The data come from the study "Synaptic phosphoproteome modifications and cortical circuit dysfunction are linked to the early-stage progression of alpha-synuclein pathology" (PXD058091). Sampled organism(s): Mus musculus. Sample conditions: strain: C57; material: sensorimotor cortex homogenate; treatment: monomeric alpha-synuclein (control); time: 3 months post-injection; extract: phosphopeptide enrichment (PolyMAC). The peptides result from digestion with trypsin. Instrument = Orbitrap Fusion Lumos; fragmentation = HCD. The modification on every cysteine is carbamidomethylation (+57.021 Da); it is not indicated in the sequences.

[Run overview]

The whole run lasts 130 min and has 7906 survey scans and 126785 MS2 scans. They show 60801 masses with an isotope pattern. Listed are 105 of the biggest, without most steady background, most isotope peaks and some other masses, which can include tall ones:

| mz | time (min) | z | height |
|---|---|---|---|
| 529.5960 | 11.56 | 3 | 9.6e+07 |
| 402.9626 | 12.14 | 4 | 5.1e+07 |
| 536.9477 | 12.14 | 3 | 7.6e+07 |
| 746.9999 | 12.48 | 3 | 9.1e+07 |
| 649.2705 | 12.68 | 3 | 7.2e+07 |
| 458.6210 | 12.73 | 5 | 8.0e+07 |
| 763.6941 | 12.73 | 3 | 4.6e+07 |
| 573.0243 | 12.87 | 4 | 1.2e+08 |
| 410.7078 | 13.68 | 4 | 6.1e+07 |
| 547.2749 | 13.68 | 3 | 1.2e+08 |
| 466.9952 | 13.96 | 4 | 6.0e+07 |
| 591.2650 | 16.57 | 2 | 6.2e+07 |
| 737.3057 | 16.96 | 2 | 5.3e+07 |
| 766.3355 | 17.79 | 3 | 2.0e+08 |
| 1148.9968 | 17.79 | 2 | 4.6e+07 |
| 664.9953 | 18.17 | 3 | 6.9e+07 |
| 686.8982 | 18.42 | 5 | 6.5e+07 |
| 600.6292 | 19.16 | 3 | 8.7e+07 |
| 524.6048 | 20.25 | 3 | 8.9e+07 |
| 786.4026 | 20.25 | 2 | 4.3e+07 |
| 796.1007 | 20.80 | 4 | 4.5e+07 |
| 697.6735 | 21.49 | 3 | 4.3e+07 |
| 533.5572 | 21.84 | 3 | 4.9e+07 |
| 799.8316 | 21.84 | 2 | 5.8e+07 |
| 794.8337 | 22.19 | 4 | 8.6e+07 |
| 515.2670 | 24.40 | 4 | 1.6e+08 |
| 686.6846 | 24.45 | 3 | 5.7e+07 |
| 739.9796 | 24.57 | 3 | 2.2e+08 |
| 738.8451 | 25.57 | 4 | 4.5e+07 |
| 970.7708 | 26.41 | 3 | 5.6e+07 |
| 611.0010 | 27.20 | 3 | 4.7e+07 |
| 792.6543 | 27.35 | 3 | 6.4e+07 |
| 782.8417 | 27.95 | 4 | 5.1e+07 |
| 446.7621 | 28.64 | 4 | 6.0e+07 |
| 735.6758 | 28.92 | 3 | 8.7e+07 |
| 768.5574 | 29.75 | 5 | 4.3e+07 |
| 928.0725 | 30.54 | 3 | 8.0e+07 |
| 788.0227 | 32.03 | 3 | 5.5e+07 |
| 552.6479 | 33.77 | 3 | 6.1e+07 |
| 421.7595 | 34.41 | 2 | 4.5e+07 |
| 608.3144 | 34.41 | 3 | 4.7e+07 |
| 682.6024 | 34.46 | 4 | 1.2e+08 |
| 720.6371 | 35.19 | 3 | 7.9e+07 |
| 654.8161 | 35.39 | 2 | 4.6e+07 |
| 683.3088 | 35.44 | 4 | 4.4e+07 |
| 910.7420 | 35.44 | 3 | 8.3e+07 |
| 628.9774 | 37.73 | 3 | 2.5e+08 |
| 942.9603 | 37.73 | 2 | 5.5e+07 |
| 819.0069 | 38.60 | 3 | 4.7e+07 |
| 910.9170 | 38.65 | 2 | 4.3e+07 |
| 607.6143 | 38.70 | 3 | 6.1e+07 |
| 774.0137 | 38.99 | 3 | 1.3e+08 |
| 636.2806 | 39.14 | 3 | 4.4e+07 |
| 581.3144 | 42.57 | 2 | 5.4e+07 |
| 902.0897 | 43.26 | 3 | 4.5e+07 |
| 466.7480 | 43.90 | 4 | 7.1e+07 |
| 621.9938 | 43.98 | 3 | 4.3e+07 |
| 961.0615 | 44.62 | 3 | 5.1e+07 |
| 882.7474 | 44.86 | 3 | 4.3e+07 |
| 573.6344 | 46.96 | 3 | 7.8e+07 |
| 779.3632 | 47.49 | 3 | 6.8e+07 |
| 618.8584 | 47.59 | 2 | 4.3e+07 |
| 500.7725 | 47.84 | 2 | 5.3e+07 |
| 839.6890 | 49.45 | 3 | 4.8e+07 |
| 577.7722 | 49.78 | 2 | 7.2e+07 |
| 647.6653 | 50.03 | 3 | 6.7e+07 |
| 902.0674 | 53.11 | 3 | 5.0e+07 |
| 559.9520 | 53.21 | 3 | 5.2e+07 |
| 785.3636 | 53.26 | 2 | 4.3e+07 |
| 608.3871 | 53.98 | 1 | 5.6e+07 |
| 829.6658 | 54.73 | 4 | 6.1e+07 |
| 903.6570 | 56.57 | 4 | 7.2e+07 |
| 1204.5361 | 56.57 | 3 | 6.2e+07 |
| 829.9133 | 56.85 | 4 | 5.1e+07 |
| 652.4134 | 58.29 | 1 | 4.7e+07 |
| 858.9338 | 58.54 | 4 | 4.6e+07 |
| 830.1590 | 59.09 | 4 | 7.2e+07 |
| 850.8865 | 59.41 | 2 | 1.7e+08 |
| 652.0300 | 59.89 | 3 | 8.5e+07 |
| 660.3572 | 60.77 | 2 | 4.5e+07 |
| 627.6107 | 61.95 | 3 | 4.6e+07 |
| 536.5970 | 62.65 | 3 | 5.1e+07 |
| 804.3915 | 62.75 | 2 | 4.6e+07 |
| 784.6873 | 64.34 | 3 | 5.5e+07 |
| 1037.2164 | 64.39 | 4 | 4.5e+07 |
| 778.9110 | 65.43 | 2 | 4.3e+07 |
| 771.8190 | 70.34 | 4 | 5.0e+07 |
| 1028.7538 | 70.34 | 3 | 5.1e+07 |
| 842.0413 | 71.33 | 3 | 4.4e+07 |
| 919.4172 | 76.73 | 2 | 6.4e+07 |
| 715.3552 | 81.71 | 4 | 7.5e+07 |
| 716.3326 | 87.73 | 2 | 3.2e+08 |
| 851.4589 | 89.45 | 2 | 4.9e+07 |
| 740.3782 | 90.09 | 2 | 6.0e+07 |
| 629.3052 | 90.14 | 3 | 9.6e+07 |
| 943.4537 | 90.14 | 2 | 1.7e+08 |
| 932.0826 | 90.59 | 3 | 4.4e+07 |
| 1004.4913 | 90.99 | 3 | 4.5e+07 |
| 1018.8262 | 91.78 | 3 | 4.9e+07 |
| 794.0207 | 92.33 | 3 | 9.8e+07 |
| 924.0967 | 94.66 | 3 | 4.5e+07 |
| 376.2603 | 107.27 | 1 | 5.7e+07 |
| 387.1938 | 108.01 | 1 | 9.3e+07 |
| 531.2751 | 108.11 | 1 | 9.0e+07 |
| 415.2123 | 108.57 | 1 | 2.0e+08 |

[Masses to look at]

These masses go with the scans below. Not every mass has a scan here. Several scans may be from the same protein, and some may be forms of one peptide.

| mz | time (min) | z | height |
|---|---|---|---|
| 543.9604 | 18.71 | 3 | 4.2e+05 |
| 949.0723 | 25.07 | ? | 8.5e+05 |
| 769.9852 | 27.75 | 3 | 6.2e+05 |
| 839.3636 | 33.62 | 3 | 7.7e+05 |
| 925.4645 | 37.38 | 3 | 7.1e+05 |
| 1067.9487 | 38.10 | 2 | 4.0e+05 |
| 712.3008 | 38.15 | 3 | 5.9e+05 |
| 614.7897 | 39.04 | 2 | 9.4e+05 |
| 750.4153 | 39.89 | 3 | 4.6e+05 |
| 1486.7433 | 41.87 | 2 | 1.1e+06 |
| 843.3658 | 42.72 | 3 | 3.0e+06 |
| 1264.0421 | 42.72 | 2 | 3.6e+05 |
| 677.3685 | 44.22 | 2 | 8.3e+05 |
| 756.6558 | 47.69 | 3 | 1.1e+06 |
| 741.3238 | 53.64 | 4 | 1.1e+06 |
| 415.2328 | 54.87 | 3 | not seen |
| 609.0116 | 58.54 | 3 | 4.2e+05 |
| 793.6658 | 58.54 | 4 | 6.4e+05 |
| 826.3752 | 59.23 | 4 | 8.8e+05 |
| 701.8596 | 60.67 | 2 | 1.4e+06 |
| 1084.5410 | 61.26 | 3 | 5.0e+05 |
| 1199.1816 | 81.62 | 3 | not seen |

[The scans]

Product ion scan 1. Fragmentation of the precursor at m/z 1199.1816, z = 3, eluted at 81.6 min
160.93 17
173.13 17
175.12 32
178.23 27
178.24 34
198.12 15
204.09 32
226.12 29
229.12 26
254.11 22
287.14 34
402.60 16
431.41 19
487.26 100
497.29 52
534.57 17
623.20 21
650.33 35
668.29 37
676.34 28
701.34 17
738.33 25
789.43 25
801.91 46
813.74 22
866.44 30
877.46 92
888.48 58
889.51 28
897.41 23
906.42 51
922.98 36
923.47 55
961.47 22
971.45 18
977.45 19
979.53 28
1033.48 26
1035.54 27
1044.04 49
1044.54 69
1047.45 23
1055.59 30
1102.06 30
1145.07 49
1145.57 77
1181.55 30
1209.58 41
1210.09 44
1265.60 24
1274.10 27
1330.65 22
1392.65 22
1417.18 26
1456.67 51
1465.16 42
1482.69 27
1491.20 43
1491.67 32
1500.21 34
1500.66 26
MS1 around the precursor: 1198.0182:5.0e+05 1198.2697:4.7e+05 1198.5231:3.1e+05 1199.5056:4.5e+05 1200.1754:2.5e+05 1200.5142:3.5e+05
Peptide matches:
1. [Acetyl]-MLDPS[Phospho]S[Phospho]SEEESDEILEEERGKDVLGSAASGAR - long shot, 35%
2. [Acetyl]-MLDPS[Phospho]SS[Phospho]EEESDEILEEERGKDVLGSAASGAR - long shot, 30%
3. [Acetyl]-MLDPSS[Phospho]S[Phospho]EEESDEILEEERGKDVLGSAASGAR - long shot, 20%
The doubt is over which residue is modified.
Marked peaks, assuming the first:
* 1145.57 = y22²⁺ isotope
* 1044.54 = y20²⁺ isotope
* 888.48 = y10
* 923.47 = y18²⁺ isotope
* 1456.67 = y27-H2O²⁺
* 1044.04 = y20²⁺
* 1145.07 = y22²⁺
* 801.91 = y16²⁺
* 1209.58 = y23²⁺
* 922.98 = y18²⁺
* 287.14 = b2
* 175.12 = y1
* 866.44 = y17²⁺
* 676.34 = y8
* 979.53 = y19²⁺
* 1035.54 = y20-NH3²⁺
* 1274.10 = y24²⁺
* 789.43 = y9
* 1265.60 = y24-NH3²⁺

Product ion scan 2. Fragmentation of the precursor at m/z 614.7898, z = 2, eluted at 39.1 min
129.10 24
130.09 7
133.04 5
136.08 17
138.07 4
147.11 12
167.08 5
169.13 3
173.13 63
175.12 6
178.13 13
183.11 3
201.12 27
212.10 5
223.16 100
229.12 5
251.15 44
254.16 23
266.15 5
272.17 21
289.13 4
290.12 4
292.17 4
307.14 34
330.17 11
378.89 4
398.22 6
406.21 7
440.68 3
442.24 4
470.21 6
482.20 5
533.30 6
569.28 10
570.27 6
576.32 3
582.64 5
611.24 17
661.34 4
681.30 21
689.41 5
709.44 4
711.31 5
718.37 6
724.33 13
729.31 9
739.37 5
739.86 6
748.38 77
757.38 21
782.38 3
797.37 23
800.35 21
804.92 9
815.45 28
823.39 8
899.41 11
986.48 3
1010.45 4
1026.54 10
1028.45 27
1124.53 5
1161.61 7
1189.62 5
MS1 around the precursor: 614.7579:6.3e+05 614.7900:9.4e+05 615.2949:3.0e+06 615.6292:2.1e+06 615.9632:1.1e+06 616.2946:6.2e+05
Peptide matches:
1. TVEVACYVCK - near certain, 99%
Marked peaks:
* 173.13 = a2
* 307.14 = y2
* 1028.45 = y8
* 201.12 = b2
* 129.10 = y1-H2O
* 800.35 = y6
* 136.08 = immonium Y
* 147.11 = y1
* 330.17 = b3
* 899.41 = y7
* 569.28 = y4
* 729.31 = y5
* 130.09 = y1-NH3
* 406.21 = y3
* 133.04 = immonium C(cam)
* 1010.45 = y8-H2O
* 290.12 = y2-NH3
* 289.13 = y2-H2O
* 183.11 = b2-H2O

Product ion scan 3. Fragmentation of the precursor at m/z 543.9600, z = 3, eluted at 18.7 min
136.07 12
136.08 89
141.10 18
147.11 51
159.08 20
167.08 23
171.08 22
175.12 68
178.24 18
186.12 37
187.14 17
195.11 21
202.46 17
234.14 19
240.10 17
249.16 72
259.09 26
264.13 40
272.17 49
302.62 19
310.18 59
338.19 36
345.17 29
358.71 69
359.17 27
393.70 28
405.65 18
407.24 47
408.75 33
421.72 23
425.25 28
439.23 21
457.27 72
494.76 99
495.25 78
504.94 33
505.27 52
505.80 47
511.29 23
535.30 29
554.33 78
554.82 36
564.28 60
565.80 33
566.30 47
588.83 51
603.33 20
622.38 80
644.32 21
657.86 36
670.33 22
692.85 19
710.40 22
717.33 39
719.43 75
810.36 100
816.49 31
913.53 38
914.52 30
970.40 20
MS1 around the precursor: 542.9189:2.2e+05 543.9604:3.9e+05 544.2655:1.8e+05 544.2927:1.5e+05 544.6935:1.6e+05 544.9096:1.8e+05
Peptide matches:
1. IGGKS[Phospho]PPPPPPPPRR - near certain, 99%
Marked peaks:
* 622.38 = y5
* 554.33 = y10²⁺
* 719.43 = y6
* 457.27 = y8²⁺
* 358.71 = b8-H3PO4²⁺
* 175.12 = y1
* 310.18 = b7-H3PO4²⁺
* 588.83 = y11-H3PO4²⁺
* 505.80 = y9²⁺
* 407.24 = b9-H3PO4²⁺
* 717.33 = b7
* 913.53 = y8
* 408.75 = y7²⁺
* 816.49 = y7
* 425.25 = b5-H3PO4
* 359.17 = b7²⁺
* 692.85 = y12-H2O²⁺

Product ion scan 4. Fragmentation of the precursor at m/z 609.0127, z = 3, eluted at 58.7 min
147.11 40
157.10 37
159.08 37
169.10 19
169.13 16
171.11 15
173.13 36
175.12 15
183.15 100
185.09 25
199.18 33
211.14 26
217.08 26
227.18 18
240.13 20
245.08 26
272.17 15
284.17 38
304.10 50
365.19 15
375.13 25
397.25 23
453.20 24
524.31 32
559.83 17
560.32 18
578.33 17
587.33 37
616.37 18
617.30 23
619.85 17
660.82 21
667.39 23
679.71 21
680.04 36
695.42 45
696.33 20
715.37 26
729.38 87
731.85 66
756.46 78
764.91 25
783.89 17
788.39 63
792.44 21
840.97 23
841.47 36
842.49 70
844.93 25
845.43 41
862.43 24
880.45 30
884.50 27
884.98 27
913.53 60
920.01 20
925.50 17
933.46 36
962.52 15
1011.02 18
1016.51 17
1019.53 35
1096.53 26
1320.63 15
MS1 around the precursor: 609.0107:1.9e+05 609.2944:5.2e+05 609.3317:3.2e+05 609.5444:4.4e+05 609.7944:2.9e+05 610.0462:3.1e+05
Peptide matches:
1. VLMKDIVTPVPQEEVK - very likely, 90%
Marked peaks:
* 729.38 = y6
* 147.11 = y1
* 925.50 = y8
* 365.19 = y6²⁺
Probable second peptide in the scan: DGMAFNALIHK/2 at m/z 608.81, with y2 284.17, b3 304.10, b4 375.13, y3 397.25, y6 695.42, y7 842.49, y8 913.53

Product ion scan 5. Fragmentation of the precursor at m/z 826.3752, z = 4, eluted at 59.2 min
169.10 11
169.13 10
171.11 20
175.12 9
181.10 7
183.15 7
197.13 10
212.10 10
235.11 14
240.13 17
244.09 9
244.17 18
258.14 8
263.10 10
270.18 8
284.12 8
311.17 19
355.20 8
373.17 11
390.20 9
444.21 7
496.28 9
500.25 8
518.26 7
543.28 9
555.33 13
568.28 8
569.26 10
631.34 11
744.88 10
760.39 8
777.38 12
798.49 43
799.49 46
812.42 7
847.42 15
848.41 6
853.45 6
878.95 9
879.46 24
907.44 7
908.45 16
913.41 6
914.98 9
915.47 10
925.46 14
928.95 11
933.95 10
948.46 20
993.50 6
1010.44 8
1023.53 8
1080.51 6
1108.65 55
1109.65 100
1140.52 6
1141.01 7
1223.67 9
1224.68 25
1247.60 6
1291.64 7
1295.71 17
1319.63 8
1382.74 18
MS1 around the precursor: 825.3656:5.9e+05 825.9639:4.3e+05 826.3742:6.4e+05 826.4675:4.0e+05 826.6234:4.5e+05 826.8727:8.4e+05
Peptide matches:
1. QKEEAPLEPSCS[Phospho]PGADHAAGEITSEIQNEK - likely, 75%
2. QKEEAPLEPS[Phospho]CSPGADHAAGEITSEIQNEK - long shot, 15%
The doubt is over which residue is modified.
Marked peaks, assuming the first:
* 948.46 = y8
* 240.13 = b2-NH3
* 908.45 = b8-NH3
* 847.42 = y7
* 925.46 = b8
* 373.17 = y3-NH3
* 631.34 = y5
* 933.95 = y18²⁺
* 569.26 = b5-NH3
* 390.20 = y3
* 244.09 = internal GAD
* 568.28 = b5-H2O
* 760.39 = y6
* 258.14 = y2-H2O
* 500.25 = y4-H2O
* 518.26 = y4
* 907.44 = b8-H2O
* 848.41 = y16-NH3²⁺
* 1247.60 = y11
* 1140.52 = y22-H3PO4²⁺
Probable second peptide in the scan: VAVSADPNVPNVIVTR/2 at m/z 825.97, with b2 171.11, y1 175.12, b3 270.18, b6 543.28, y7 798.49, b9 853.45, y10 1108.65, y11 1223.67

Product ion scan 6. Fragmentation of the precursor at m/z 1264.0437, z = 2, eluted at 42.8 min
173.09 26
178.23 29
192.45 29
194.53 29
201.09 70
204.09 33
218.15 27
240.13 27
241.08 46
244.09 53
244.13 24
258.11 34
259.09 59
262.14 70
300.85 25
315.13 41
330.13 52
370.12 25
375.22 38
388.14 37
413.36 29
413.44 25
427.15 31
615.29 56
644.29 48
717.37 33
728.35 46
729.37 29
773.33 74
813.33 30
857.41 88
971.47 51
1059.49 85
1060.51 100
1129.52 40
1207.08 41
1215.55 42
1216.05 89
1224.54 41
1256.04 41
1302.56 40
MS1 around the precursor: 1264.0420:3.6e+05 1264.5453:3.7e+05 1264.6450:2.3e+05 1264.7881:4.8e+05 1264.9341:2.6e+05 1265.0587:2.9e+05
Peptide matches:
1. GDAAGDKLELSEDS[Phospho]PNSEQELDK - likely, 65%
2. GDAAGDKLELS[Phospho]EDSPNSEQELDK - long shot, 20%
The doubt is over which residue is modified.
Marked peaks, assuming the first:
* 857.41 = b9
* 1059.49 = y9
* 262.14 = y2
* 615.29 = y5-NH3
* 244.09 = b3
* 728.35 = b8
* 315.13 = b4
* 375.22 = y3
* 258.11 = internal DAA
* 244.13 = y2-H2O

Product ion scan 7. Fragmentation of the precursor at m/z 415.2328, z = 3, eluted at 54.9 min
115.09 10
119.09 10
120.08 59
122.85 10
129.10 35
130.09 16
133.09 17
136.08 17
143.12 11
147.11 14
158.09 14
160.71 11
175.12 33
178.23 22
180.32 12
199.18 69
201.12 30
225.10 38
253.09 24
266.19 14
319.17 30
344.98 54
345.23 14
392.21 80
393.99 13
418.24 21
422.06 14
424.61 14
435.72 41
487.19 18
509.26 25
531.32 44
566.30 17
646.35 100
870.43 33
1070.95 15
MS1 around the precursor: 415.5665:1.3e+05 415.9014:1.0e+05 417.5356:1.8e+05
Peptide matches:
1. LLFSHDLVSGR - near certain, 99%
Marked peaks:
* 646.35 = y6
* 392.21 = y7²⁺
* 199.18 = a2
* 120.08 = immonium F
* 531.32 = y5
* 435.72 = y8²⁺
* 225.10 = internal SH
* 175.12 = y1
* 870.43 = y8
* 319.17 = y3
* 509.26 = y9²⁺
* 253.09 = internal HD
* 418.24 = y4
* 487.19 = internal FSHD
* 158.09 = y1-NH3

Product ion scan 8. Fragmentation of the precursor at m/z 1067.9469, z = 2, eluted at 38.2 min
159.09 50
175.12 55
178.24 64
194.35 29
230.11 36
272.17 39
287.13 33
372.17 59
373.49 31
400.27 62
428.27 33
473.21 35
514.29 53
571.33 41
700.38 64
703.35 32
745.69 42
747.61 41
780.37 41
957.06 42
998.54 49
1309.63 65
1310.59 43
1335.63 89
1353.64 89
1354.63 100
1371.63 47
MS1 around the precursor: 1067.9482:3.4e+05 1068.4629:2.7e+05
Peptide matches:
1. WGQT[Phospho]LPTTSS[Phospho]TDEGNPKR - long shot, 15%
2. WGQT[Phospho]LPTTS[Phospho]STDEGNPKR - long shot, 15%
3. WGQT[Phospho]LPT[Phospho]TSSTDEGNPKR - long shot, 10%
4. WGQT[Phospho]LPTTSST[Phospho]DEGNPKR - long shot, 10%
5. none of these - toss-up, 50%
The doubt is over which residue is modified.
Marked peaks, assuming the first:
* 700.38 = y6
* 400.27 = y3
* 372.17 = b3
* 175.12 = y1
* 159.09 = immonium W
* 571.33 = y5

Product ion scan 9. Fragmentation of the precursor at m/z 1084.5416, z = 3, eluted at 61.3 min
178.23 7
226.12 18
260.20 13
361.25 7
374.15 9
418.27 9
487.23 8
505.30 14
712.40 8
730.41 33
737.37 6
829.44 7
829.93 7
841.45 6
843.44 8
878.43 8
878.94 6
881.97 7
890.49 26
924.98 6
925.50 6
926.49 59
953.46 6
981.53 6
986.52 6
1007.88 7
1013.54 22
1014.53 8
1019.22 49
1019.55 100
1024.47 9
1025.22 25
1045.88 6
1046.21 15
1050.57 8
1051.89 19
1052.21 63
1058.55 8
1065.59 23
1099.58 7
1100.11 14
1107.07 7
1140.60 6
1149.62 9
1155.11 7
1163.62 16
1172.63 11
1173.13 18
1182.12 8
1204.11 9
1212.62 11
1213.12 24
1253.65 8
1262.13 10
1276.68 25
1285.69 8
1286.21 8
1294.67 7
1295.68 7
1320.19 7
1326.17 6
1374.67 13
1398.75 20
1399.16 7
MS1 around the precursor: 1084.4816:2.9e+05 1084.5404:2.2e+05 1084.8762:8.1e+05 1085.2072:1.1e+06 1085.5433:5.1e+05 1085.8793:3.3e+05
Peptide matches:
1. MNQLLSRT[Phospho]PALS[Phospho]PQRPLTTQQPQSGTLK - likely, 80%
2. MNQLLS[Phospho]RTPALS[Phospho]PQRPLTTQQPQSGTLK - long shot, 20%
The doubt is over which residue is modified.
Marked peaks, assuming the first:
* 926.49 = b8-H3PO4
* 730.41 = y7
* 890.49 = y16²⁺
* 1213.12 = b21-H3PO4²⁺ isotope
* 1065.59 = y20-H3PO4²⁺
* 1398.75 = y13
* 1051.89 = parent-H3PO4³⁺
* 505.30 = y5
* 1374.67 = b12-H3PO4
* 260.20 = y2
* 1212.62 = b21-H3PO4²⁺
* 418.27 = y4
* 1024.47 = b8
* 374.15 = b3
* 712.40 = y7-H2O
* 843.44 = b7
* 487.23 = b4
* 878.43 = b15-H3PO4²⁺
* 361.25 = y3
* 881.97 = y16-NH3²⁺
* 986.52 = y9
* 981.53 = y18-H3PO4²⁺
* 924.98 = y17-H3PO4²⁺
* 841.45 = y8-NH3

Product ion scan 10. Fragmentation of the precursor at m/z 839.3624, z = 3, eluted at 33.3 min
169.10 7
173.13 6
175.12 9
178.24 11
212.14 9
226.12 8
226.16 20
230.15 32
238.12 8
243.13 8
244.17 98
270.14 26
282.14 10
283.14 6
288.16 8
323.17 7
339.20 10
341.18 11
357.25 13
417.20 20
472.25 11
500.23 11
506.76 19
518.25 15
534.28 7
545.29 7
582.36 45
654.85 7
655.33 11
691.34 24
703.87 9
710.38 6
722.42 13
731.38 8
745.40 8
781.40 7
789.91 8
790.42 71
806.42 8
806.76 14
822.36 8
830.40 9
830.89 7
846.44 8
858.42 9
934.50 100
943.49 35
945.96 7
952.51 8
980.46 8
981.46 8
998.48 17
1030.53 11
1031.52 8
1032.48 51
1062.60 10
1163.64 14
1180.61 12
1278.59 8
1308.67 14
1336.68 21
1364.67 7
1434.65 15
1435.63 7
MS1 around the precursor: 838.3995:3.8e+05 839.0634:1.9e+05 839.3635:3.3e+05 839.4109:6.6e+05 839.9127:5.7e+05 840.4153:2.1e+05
Peptide matches:
1. AAPTTSSSSS[Phospho]PPSPAS[Phospho]PTSLNQGAR - toss-up, 40%
2. AAPTTSS[Phospho]SSSPPSPAS[Phospho]PTSLNQGAR - long shot, 10%
3. AAPTTSSSS[Phospho]SPPSPAS[Phospho]PTSLNQGAR - long shot, 10%
4. AAPTTSSS[Phospho]SSPPSPAS[Phospho]PTSLNQGAR - long shot, 10%
5. none of these - long shot, 30%
The doubt is over which residue is modified.
Marked peaks, assuming the first:
* 943.49 = y9
* 506.76 = y10-H3PO4²⁺
* 1180.61 = y12-H3PO4
* 472.25 = y9²⁺
* 341.18 = b4
* 175.12 = y1
* 212.14 = a3
* 1278.59 = y12
* 745.40 = y7
* 731.38 = y15-H3PO4²⁺
* 846.44 = y8
* 323.17 = b4-H2O
* 1364.67 = y14-H3PO4
* 545.29 = y5

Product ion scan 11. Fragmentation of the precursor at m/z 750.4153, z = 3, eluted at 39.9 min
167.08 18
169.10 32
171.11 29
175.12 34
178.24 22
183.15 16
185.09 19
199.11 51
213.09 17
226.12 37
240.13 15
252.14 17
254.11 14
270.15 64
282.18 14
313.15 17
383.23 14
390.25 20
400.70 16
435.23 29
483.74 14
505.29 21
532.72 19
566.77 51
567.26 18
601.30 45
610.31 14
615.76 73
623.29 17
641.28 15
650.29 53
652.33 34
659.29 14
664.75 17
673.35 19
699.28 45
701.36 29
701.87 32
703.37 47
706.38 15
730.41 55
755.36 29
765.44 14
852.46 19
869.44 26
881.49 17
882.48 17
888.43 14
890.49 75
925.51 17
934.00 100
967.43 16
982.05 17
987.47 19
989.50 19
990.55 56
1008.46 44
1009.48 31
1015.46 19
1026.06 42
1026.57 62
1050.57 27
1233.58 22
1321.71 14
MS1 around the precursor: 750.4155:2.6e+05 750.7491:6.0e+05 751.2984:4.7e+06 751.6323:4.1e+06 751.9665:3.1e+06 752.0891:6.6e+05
Peptide matches:
1. TPALSPQRPLTTQQPQSGTLK - very likely, 90%
Marked peaks:
* 934.00 = y17²⁺
* 890.49 = y16²⁺
* 270.15 = b3
* 1026.57 = y19²⁺ isotope
* 990.55 = y18²⁺
* 730.41 = y7
* 199.11 = b2
* 1026.06 = y19²⁺
* 171.11 = a2
* 505.29 = y5
* 881.49 = y16-H2O²⁺
* 313.15 = internal SPQ
* 252.14 = b3-H2O
* 383.23 = b4

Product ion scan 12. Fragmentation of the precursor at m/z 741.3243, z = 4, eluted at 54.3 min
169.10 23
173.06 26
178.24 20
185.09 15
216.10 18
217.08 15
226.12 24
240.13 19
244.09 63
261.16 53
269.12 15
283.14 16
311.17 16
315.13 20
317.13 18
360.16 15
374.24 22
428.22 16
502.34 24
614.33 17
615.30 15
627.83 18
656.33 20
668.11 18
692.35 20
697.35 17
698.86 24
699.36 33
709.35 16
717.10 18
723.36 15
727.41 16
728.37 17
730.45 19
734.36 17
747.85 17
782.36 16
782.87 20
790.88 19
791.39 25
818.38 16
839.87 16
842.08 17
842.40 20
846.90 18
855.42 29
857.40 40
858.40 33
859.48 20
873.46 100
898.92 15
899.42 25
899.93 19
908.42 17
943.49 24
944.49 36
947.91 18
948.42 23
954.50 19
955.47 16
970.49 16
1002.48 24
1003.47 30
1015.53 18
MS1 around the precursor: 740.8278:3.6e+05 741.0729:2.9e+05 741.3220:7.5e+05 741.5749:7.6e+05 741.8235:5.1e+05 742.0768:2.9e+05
Peptide matches:
1. GDAAGDKLELSEDS[Phospho]PNS[Phospho]EQELDKIGGK - near certain, 98%
Marked peaks:
* 244.09 = b3
* 261.16 = y3
* 857.40 = b9
* 699.36 = y13-H3PO4²⁺ isotope
* 173.06 = b2
* 502.34 = y5
* 698.86 = y13-H3PO4²⁺
* 374.24 = y4
* 782.87 = y14-H3PO4²⁺ isotope
* 315.13 = b4
* 730.45 = y7
* 216.10 = a3
* 947.91 = y17-H3PO4²⁺
* 747.85 = y13²⁺
* 970.49 = b10
* 782.36 = y14-H3PO4²⁺
* 839.87 = y15-H3PO4²⁺

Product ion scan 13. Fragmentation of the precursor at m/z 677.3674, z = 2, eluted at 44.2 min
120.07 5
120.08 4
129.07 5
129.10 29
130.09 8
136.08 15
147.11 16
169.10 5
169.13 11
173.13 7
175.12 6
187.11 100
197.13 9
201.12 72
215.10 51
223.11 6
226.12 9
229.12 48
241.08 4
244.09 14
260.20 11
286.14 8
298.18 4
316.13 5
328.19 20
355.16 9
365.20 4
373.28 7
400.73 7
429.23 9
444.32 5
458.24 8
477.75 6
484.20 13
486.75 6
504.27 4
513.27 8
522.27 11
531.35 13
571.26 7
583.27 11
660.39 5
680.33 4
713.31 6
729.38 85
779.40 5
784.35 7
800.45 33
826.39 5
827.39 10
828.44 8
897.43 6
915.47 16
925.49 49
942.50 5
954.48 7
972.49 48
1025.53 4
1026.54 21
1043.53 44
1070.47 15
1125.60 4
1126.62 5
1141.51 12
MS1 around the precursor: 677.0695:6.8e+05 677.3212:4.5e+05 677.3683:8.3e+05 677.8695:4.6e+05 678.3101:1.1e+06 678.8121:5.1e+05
Compared with scan 4, the neutral mass is about 471.30 Da lighter. The peaks in common include that scan's y1, y6 and y8.
Peptide matches:
1. DIVTPVPQEEVK - near certain, 99%
Marked peaks:
* 729.38 = y6
* 201.12 = a2
* 925.49 = y8
* 229.12 = b2
* 129.10 = y1-H2O
* 1026.54 = y9
* 328.19 = b3
* 147.11 = y1
* 484.20 = internal PQEE
* 583.27 = internal PQEEV
* 429.23 = b4
* 355.16 = internal PQE
* 828.44 = y7
* 130.09 = y1-NH3
* 504.27 = y4
* 298.18 = internal VTP
* 1125.60 = y10
* 680.33 = internal PVPQEE

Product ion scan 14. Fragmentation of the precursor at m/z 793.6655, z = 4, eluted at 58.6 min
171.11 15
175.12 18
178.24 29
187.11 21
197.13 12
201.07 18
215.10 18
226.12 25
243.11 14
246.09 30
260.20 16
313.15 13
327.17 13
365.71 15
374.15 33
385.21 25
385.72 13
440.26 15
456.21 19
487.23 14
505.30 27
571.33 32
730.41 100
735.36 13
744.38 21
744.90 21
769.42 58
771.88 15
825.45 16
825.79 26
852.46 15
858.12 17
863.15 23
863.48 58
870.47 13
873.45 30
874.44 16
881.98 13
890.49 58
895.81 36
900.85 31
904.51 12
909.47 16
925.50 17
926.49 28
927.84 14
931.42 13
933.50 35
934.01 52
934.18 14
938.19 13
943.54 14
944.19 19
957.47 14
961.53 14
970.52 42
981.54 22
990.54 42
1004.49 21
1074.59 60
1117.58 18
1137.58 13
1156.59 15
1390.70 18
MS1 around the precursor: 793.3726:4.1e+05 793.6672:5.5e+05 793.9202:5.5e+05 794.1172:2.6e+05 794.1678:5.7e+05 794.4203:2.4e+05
Relative to scan 11, the neutral mass is about 922.41 Da heavier. Shared peaks include that scan's y5, y7, y16²⁺, y17²⁺ and y18²⁺.
Peptide matches:
1. MNQLLS[Phospho]RTPALSPQRPLTTQQPQSGTLK - toss-up, 55%
2. MNQLLSRT[Phospho]PALSPQRPLTTQQPQSGTLK - long shot, 35%
The doubt is over which residue is modified.
Marked peaks, assuming the first:
* 730.41 = y7
* 1074.59 = y20²⁺
* 769.42 = y14-NH3²⁺
* 890.49 = y16²⁺
* 934.01 = y17²⁺
* 990.54 = y18²⁺
* 895.81 = y24³⁺
* 933.50 = y25³⁺
* 374.15 = b3
* 246.09 = b2
* 926.49 = b8-H3PO4
* 505.30 = y5
* 226.12 = internal PQ
* 981.54 = y18-H2O²⁺
* 925.50 = y17-NH3²⁺
* 260.20 = y2
* 365.71 = y7²⁺
* 243.11 = internal NQ
* 487.23 = b4
* 881.98 = y16-NH3²⁺
* 313.15 = internal SPQ

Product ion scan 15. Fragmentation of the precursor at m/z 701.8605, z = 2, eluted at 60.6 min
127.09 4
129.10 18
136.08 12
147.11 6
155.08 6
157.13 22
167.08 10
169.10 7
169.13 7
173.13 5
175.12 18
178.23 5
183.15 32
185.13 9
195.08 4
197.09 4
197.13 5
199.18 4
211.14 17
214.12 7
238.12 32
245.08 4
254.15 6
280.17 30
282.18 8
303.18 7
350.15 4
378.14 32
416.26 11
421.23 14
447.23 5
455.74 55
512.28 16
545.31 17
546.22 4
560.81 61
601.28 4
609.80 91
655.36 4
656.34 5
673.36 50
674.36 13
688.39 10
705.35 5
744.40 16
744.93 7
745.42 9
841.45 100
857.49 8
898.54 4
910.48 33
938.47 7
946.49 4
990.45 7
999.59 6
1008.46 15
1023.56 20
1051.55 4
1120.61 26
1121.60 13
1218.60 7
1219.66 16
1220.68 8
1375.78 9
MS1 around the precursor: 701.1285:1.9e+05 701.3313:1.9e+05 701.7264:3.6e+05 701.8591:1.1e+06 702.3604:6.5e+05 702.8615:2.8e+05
Peptide matches:
1. ALPLS[Phospho]PAQELQR - near certain, 99%
Marked peaks:
* 841.45 = y7
* 609.80 = y10²⁺
* 560.81 = y10-H3PO4²⁺
* 455.74 = y8-H3PO4²⁺
* 673.36 = y5
* 910.48 = y8-H3PO4
* 378.14 = internal PLS[Phospho]
* 183.15 = internal LP-CO
* 1120.61 = y10-H3PO4
* 157.13 = a2
* 1023.56 = y9-H3PO4
* 175.12 = y1
* 211.14 = internal LP
* 545.31 = y4
* 512.28 = y9-H3PO4²⁺
* 744.40 = y6
* 1008.46 = y8
* 421.23 = y7²⁺
* 416.26 = y3
* 185.13 = b2
* 282.18 = b3
* 169.10 = internal PA
* 990.45 = y8-H2O
* 303.18 = y2
* 1218.60 = y10
* 656.34 = y5-NH3
* 601.28 = y10-NH3²⁺
* 655.36 = y5-H2O

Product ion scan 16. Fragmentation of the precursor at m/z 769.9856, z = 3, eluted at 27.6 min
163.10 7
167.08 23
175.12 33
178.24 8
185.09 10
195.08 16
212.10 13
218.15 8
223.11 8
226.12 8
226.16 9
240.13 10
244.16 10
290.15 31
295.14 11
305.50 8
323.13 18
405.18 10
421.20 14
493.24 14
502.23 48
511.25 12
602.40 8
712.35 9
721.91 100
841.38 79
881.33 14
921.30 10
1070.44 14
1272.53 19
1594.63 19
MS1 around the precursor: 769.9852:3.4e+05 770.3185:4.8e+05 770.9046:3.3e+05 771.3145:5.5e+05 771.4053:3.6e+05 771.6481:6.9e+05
Peptide matches:
1. GSTTSIPS[Phospho]PQSDGGDPNQPDDR - likely, 75%
2. none of these - long shot, 25%
Marked peaks:
* 841.38 = y7
* 502.23 = y4
* 175.12 = y1
* 290.15 = y2
* 1272.53 = y12
* 1070.44 = y10
* 881.33 = y16²⁺
* 421.20 = y7²⁺
* 212.10 = internal PN
* 405.18 = y3
* 226.12 = internal PQ

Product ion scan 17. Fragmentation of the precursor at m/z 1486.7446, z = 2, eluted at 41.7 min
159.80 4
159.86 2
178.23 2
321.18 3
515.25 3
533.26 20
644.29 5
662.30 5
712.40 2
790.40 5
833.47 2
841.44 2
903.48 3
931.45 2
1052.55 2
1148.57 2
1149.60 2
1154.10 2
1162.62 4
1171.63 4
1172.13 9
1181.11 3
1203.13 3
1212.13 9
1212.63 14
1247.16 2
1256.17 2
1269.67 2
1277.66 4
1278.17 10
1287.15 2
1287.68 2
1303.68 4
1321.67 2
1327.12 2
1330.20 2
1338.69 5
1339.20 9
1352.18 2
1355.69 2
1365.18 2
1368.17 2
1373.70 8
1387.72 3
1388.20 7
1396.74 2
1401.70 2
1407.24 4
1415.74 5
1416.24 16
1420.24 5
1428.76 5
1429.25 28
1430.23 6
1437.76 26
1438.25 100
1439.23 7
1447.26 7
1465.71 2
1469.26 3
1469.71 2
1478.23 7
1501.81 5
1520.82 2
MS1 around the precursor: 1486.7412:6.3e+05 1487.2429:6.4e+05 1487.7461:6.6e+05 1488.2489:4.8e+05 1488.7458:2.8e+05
Peptide matches:
1. TPALS[Phospho]PQRPLTTQQPQSGTLKEPDSSK - likely, 65%
2. T[Phospho]PALSPQRPLTTQQPQSGTLKEPDSSK - long shot, 20%
3. none of these - long shot, 15%
The doubt is over which residue is modified.
Marked peaks, assuming the first:
* 1437.76 = parent-H3PO4²⁺
* 533.26 = y5
* 1212.63 = y22²⁺ isotope
* 1278.17 = b24-H3PO4²⁺ isotope
* 1172.13 = b22-H3PO4²⁺ isotope
* 1339.20 = y25-H3PO4²⁺ isotope
* 1212.13 = y22²⁺
* 1373.70 = y13
* 1478.23 = parent-NH3²⁺
* 644.29 = y6-H2O
* 1338.69 = y25-H3PO4²⁺
* 662.30 = y6
* 790.40 = y7
* 1501.81 = b14-H3PO4
* 1277.66 = b24-H3PO4²⁺
* 1171.63 = b22-H3PO4²⁺
* 903.48 = y8
* 515.25 = y5-H2O
* 1203.13 = y22-H2O²⁺
* 321.18 = y3
* 1148.57 = y11
* 1355.69 = y13-H2O
* 1352.18 = y24²⁺
* 833.47 = b8-H3PO4
* 931.45 = b8

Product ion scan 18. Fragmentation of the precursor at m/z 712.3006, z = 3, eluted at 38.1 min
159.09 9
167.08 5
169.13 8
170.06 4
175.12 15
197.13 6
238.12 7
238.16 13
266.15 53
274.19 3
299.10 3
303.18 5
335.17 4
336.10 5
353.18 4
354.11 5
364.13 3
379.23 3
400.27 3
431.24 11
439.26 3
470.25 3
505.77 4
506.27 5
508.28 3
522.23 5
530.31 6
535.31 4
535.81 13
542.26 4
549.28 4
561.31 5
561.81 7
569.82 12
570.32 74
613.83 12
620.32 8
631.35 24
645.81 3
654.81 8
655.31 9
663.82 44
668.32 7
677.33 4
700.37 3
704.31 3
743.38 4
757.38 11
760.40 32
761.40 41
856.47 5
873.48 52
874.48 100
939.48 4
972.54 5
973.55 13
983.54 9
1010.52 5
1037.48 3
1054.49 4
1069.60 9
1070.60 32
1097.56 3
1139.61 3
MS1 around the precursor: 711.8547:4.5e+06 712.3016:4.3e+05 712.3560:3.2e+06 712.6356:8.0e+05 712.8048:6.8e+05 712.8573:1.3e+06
Peptide matches:
1. WGQT[Phospho]LPTTS[Phospho]STDEGNPKR - long shot, 5%
2. WGQT[Phospho]LPTTSS[Phospho]TDEGNPKR - long shot, 5%
3. WGQT[Phospho]LPT[Phospho]TSSTDEGNPKR - long shot, 5%
4. WGQT[Phospho]LPTT[Phospho]SSTDEGNPKR - long shot, 5%
5. none of these - likely, 80%
The doubt is over which residue is modified.
Marked peaks, assuming the first:
* 175.12 = y1
* 159.09 = immonium W
* 700.37 = y6
* 400.27 = y3

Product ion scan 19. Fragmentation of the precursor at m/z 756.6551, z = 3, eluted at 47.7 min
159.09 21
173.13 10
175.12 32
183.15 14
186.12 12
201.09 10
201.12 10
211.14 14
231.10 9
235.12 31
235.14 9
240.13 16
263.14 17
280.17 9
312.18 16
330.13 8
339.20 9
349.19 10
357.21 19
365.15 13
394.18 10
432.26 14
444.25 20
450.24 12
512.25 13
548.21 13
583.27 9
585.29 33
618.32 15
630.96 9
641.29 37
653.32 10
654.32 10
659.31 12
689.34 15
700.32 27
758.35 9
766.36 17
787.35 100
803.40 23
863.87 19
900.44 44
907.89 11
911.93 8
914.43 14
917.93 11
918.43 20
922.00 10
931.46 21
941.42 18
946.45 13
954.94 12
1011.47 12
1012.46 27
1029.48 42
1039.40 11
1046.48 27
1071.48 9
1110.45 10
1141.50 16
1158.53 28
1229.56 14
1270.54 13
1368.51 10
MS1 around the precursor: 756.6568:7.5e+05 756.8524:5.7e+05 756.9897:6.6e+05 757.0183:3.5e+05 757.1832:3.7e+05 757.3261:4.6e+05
Peptide matches:
1. KEVSPDS[Phospho]SEAEELSDCLHR - toss-up, 60%
2. KEVSPDSS[Phospho]EAEELSDCLHR - long shot, 35%
The doubt is over which residue is modified.
Marked peaks, assuming the first:
* 787.35 = y6
* 900.44 = y7
* 1029.48 = y8
* 585.29 = y4
* 175.12 = y1
* 1158.53 = y9
* 1012.46 = b10-H3PO4
* 700.32 = y5
* 444.25 = b4
* 357.21 = b3
* 863.87 = y15-H3PO4²⁺
* 941.42 = b9-H3PO4
* 240.13 = b2-H2O
* 312.18 = y2
* 1141.50 = b11-H3PO4
* 1229.56 = y10
* 1270.54 = b12-H3PO4
* 1011.47 = y8-H2O
* 1039.40 = b9
* 394.18 = y6²⁺
* 1110.45 = b10
* 173.13 = internal LS-CO
* 201.12 = internal LS
* 201.09 = internal EA
* 1368.51 = b12
* 339.20 = b3-H2O
* 330.13 = internal EAE

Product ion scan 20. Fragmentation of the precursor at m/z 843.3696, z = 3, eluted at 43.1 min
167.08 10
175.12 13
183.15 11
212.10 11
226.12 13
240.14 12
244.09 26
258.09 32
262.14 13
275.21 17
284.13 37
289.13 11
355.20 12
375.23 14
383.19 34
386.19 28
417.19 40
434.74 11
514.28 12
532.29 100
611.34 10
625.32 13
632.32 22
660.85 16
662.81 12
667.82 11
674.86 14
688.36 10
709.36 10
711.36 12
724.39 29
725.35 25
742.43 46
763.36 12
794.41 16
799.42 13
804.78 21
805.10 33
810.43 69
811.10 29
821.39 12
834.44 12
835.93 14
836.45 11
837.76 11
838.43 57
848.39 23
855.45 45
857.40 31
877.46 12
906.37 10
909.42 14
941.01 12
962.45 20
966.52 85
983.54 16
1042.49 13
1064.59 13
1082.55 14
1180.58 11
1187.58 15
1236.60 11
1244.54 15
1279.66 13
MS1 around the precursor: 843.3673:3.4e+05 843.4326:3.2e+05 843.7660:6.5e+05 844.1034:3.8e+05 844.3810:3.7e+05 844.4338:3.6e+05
Peptide matches:
1. GDAAGDKLELSEDS[Phospho]PNSEQELDK picked at isotope +1 - toss-up, 45%
2. GDAAGDKLELS[Phospho]EDSPNSEQELDK picked at isotope +1 - long shot, 15%
3. none of these - toss-up, 40%
The doubt is over which residue is modified.
Marked peaks, assuming the first:
* 857.40 = b9
* 244.09 = b3
* 848.39 = y7
* 632.32 = y5
* 962.45 = y8
* 375.23 = y3
* 262.14 = y2
* 1042.49 = y9-NH3

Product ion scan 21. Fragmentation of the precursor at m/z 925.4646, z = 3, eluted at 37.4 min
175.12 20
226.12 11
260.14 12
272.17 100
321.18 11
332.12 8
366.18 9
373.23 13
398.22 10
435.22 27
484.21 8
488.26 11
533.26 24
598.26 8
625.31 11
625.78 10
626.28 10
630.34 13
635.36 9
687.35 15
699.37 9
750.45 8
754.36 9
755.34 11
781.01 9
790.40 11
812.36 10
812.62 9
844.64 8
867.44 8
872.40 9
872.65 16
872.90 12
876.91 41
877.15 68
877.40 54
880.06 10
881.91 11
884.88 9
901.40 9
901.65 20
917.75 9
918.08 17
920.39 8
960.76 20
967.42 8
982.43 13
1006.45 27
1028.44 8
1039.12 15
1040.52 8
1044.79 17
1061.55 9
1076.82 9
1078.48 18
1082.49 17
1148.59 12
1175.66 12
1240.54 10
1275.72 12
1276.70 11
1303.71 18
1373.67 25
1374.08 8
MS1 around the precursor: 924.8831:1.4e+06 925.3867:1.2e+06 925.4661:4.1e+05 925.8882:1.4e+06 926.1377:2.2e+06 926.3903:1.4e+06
Peptide matches:
1. ALS[Phospho]PQRPLTTQQPQSGTLKEPDSSK - very likely, 85%
2. none of these - long shot, 15%
Marked peaks:
* 877.40 = b16-NH3²⁺
* 1373.67 = y13
* 533.26 = y5
* 1303.71 = b12-H3PO4
* 687.35 = y13²⁺
* 1148.59 = y11
* 1175.66 = b11-H3PO4
* 790.40 = y7
* 321.18 = y3
* 635.36 = b6-H3PO4
* 1061.55 = y10

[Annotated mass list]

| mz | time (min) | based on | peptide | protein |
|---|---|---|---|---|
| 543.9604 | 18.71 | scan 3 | IGGKS[Phospho]PPPPPPPPRR | Skt |
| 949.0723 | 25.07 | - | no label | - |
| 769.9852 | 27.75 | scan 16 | GSTTSIPS[Phospho]PQSDGGDPNQPDDR (uncertain) | Mb21d2, if the peptide is right |
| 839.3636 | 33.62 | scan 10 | AAPTTSSSSS[Phospho]PPSPAS[Phospho]PTSLNQGAR (only a guess) | Skt, if the peptide is right |
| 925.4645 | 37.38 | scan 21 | ALS[Phospho]PQRPLTTQQPQSGTLKEPDSSK | Syn2 |
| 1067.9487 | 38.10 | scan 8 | WGQT[Phospho]LPTTSS[Phospho]TDEGNPKR (only a guess) | Sptbn4, if the peptide is right |
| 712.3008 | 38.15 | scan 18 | WGQT[Phospho]LPTTS[Phospho]STDEGNPKR (only a guess) | Sptbn4, if the peptide is right |
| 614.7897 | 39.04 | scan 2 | TVEVACYVCK | Map2k4 |
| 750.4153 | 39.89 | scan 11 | TPALSPQRPLTTQQPQSGTLK | Syn2 |
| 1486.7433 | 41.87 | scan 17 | TPALS[Phospho]PQRPLTTQQPQSGTLKEPDSSK (site uncertain) | Syn2 |
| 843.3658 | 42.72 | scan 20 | GDAAGDKLELSEDS[Phospho]PNSEQELDK picked at isotope +1 (only a guess) | Skt, if the peptide is right |
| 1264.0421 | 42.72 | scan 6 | GDAAGDKLELSEDS[Phospho]PNSEQELDK (site uncertain) | Skt |
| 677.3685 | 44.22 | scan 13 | DIVTPVPQEEVK | Cadps |
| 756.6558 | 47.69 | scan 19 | KEVSPDS[Phospho]SEAEELSDCLHR (site uncertain) | Clcc1 |
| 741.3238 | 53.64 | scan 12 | GDAAGDKLELSEDS[Phospho]PNS[Phospho]EQELDKIGGK | Skt |
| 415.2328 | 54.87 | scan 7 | LLFSHDLVSGR | Ube2o |
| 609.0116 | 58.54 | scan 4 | VLMKDIVTPVPQEEVK | Cadps |
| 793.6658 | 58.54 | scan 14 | MNQLLS[Phospho]RTPALSPQRPLTTQQPQSGTLK (site uncertain) | Syn2 |
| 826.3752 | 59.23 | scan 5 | QKEEAPLEPSCS[Phospho]PGADHAAGEITSEIQNEK (site uncertain) | Rcsd1 |
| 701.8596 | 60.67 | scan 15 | ALPLS[Phospho]PAQELQR | Rin1 |
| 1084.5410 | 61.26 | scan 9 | MNQLLSRT[Phospho]PALS[Phospho]PQRPLTTQQPQSGTLK (site uncertain) | Syn2 |
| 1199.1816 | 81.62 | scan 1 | [Acetyl]-MLDPS[Phospho]S[Phospho]SEEESDEILEEERGKDVLGSAASGAR (site uncertain) | Cadps |

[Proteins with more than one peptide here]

- Scans 1, 4 and 13: 3 peptides of Calcium-dependent secretion activator 1 (Cadps, Q80TJ1). These scans cover residues 1-32 and 822-837 of its 1355 residues.
- Scans 3, 6 and 12: 3 peptides of Sickle tail protein (Skt, A2AQ25). These scans cover residues 1022-1059 of its 1946 residues. Scans 10 and 20 may belong here too.
- Scans 9, 11, 14, 17 and 21: 4 peptides of Synapsin-2 (Syn2, Q64332). These scans cover residues 415-448 of its 586 residues.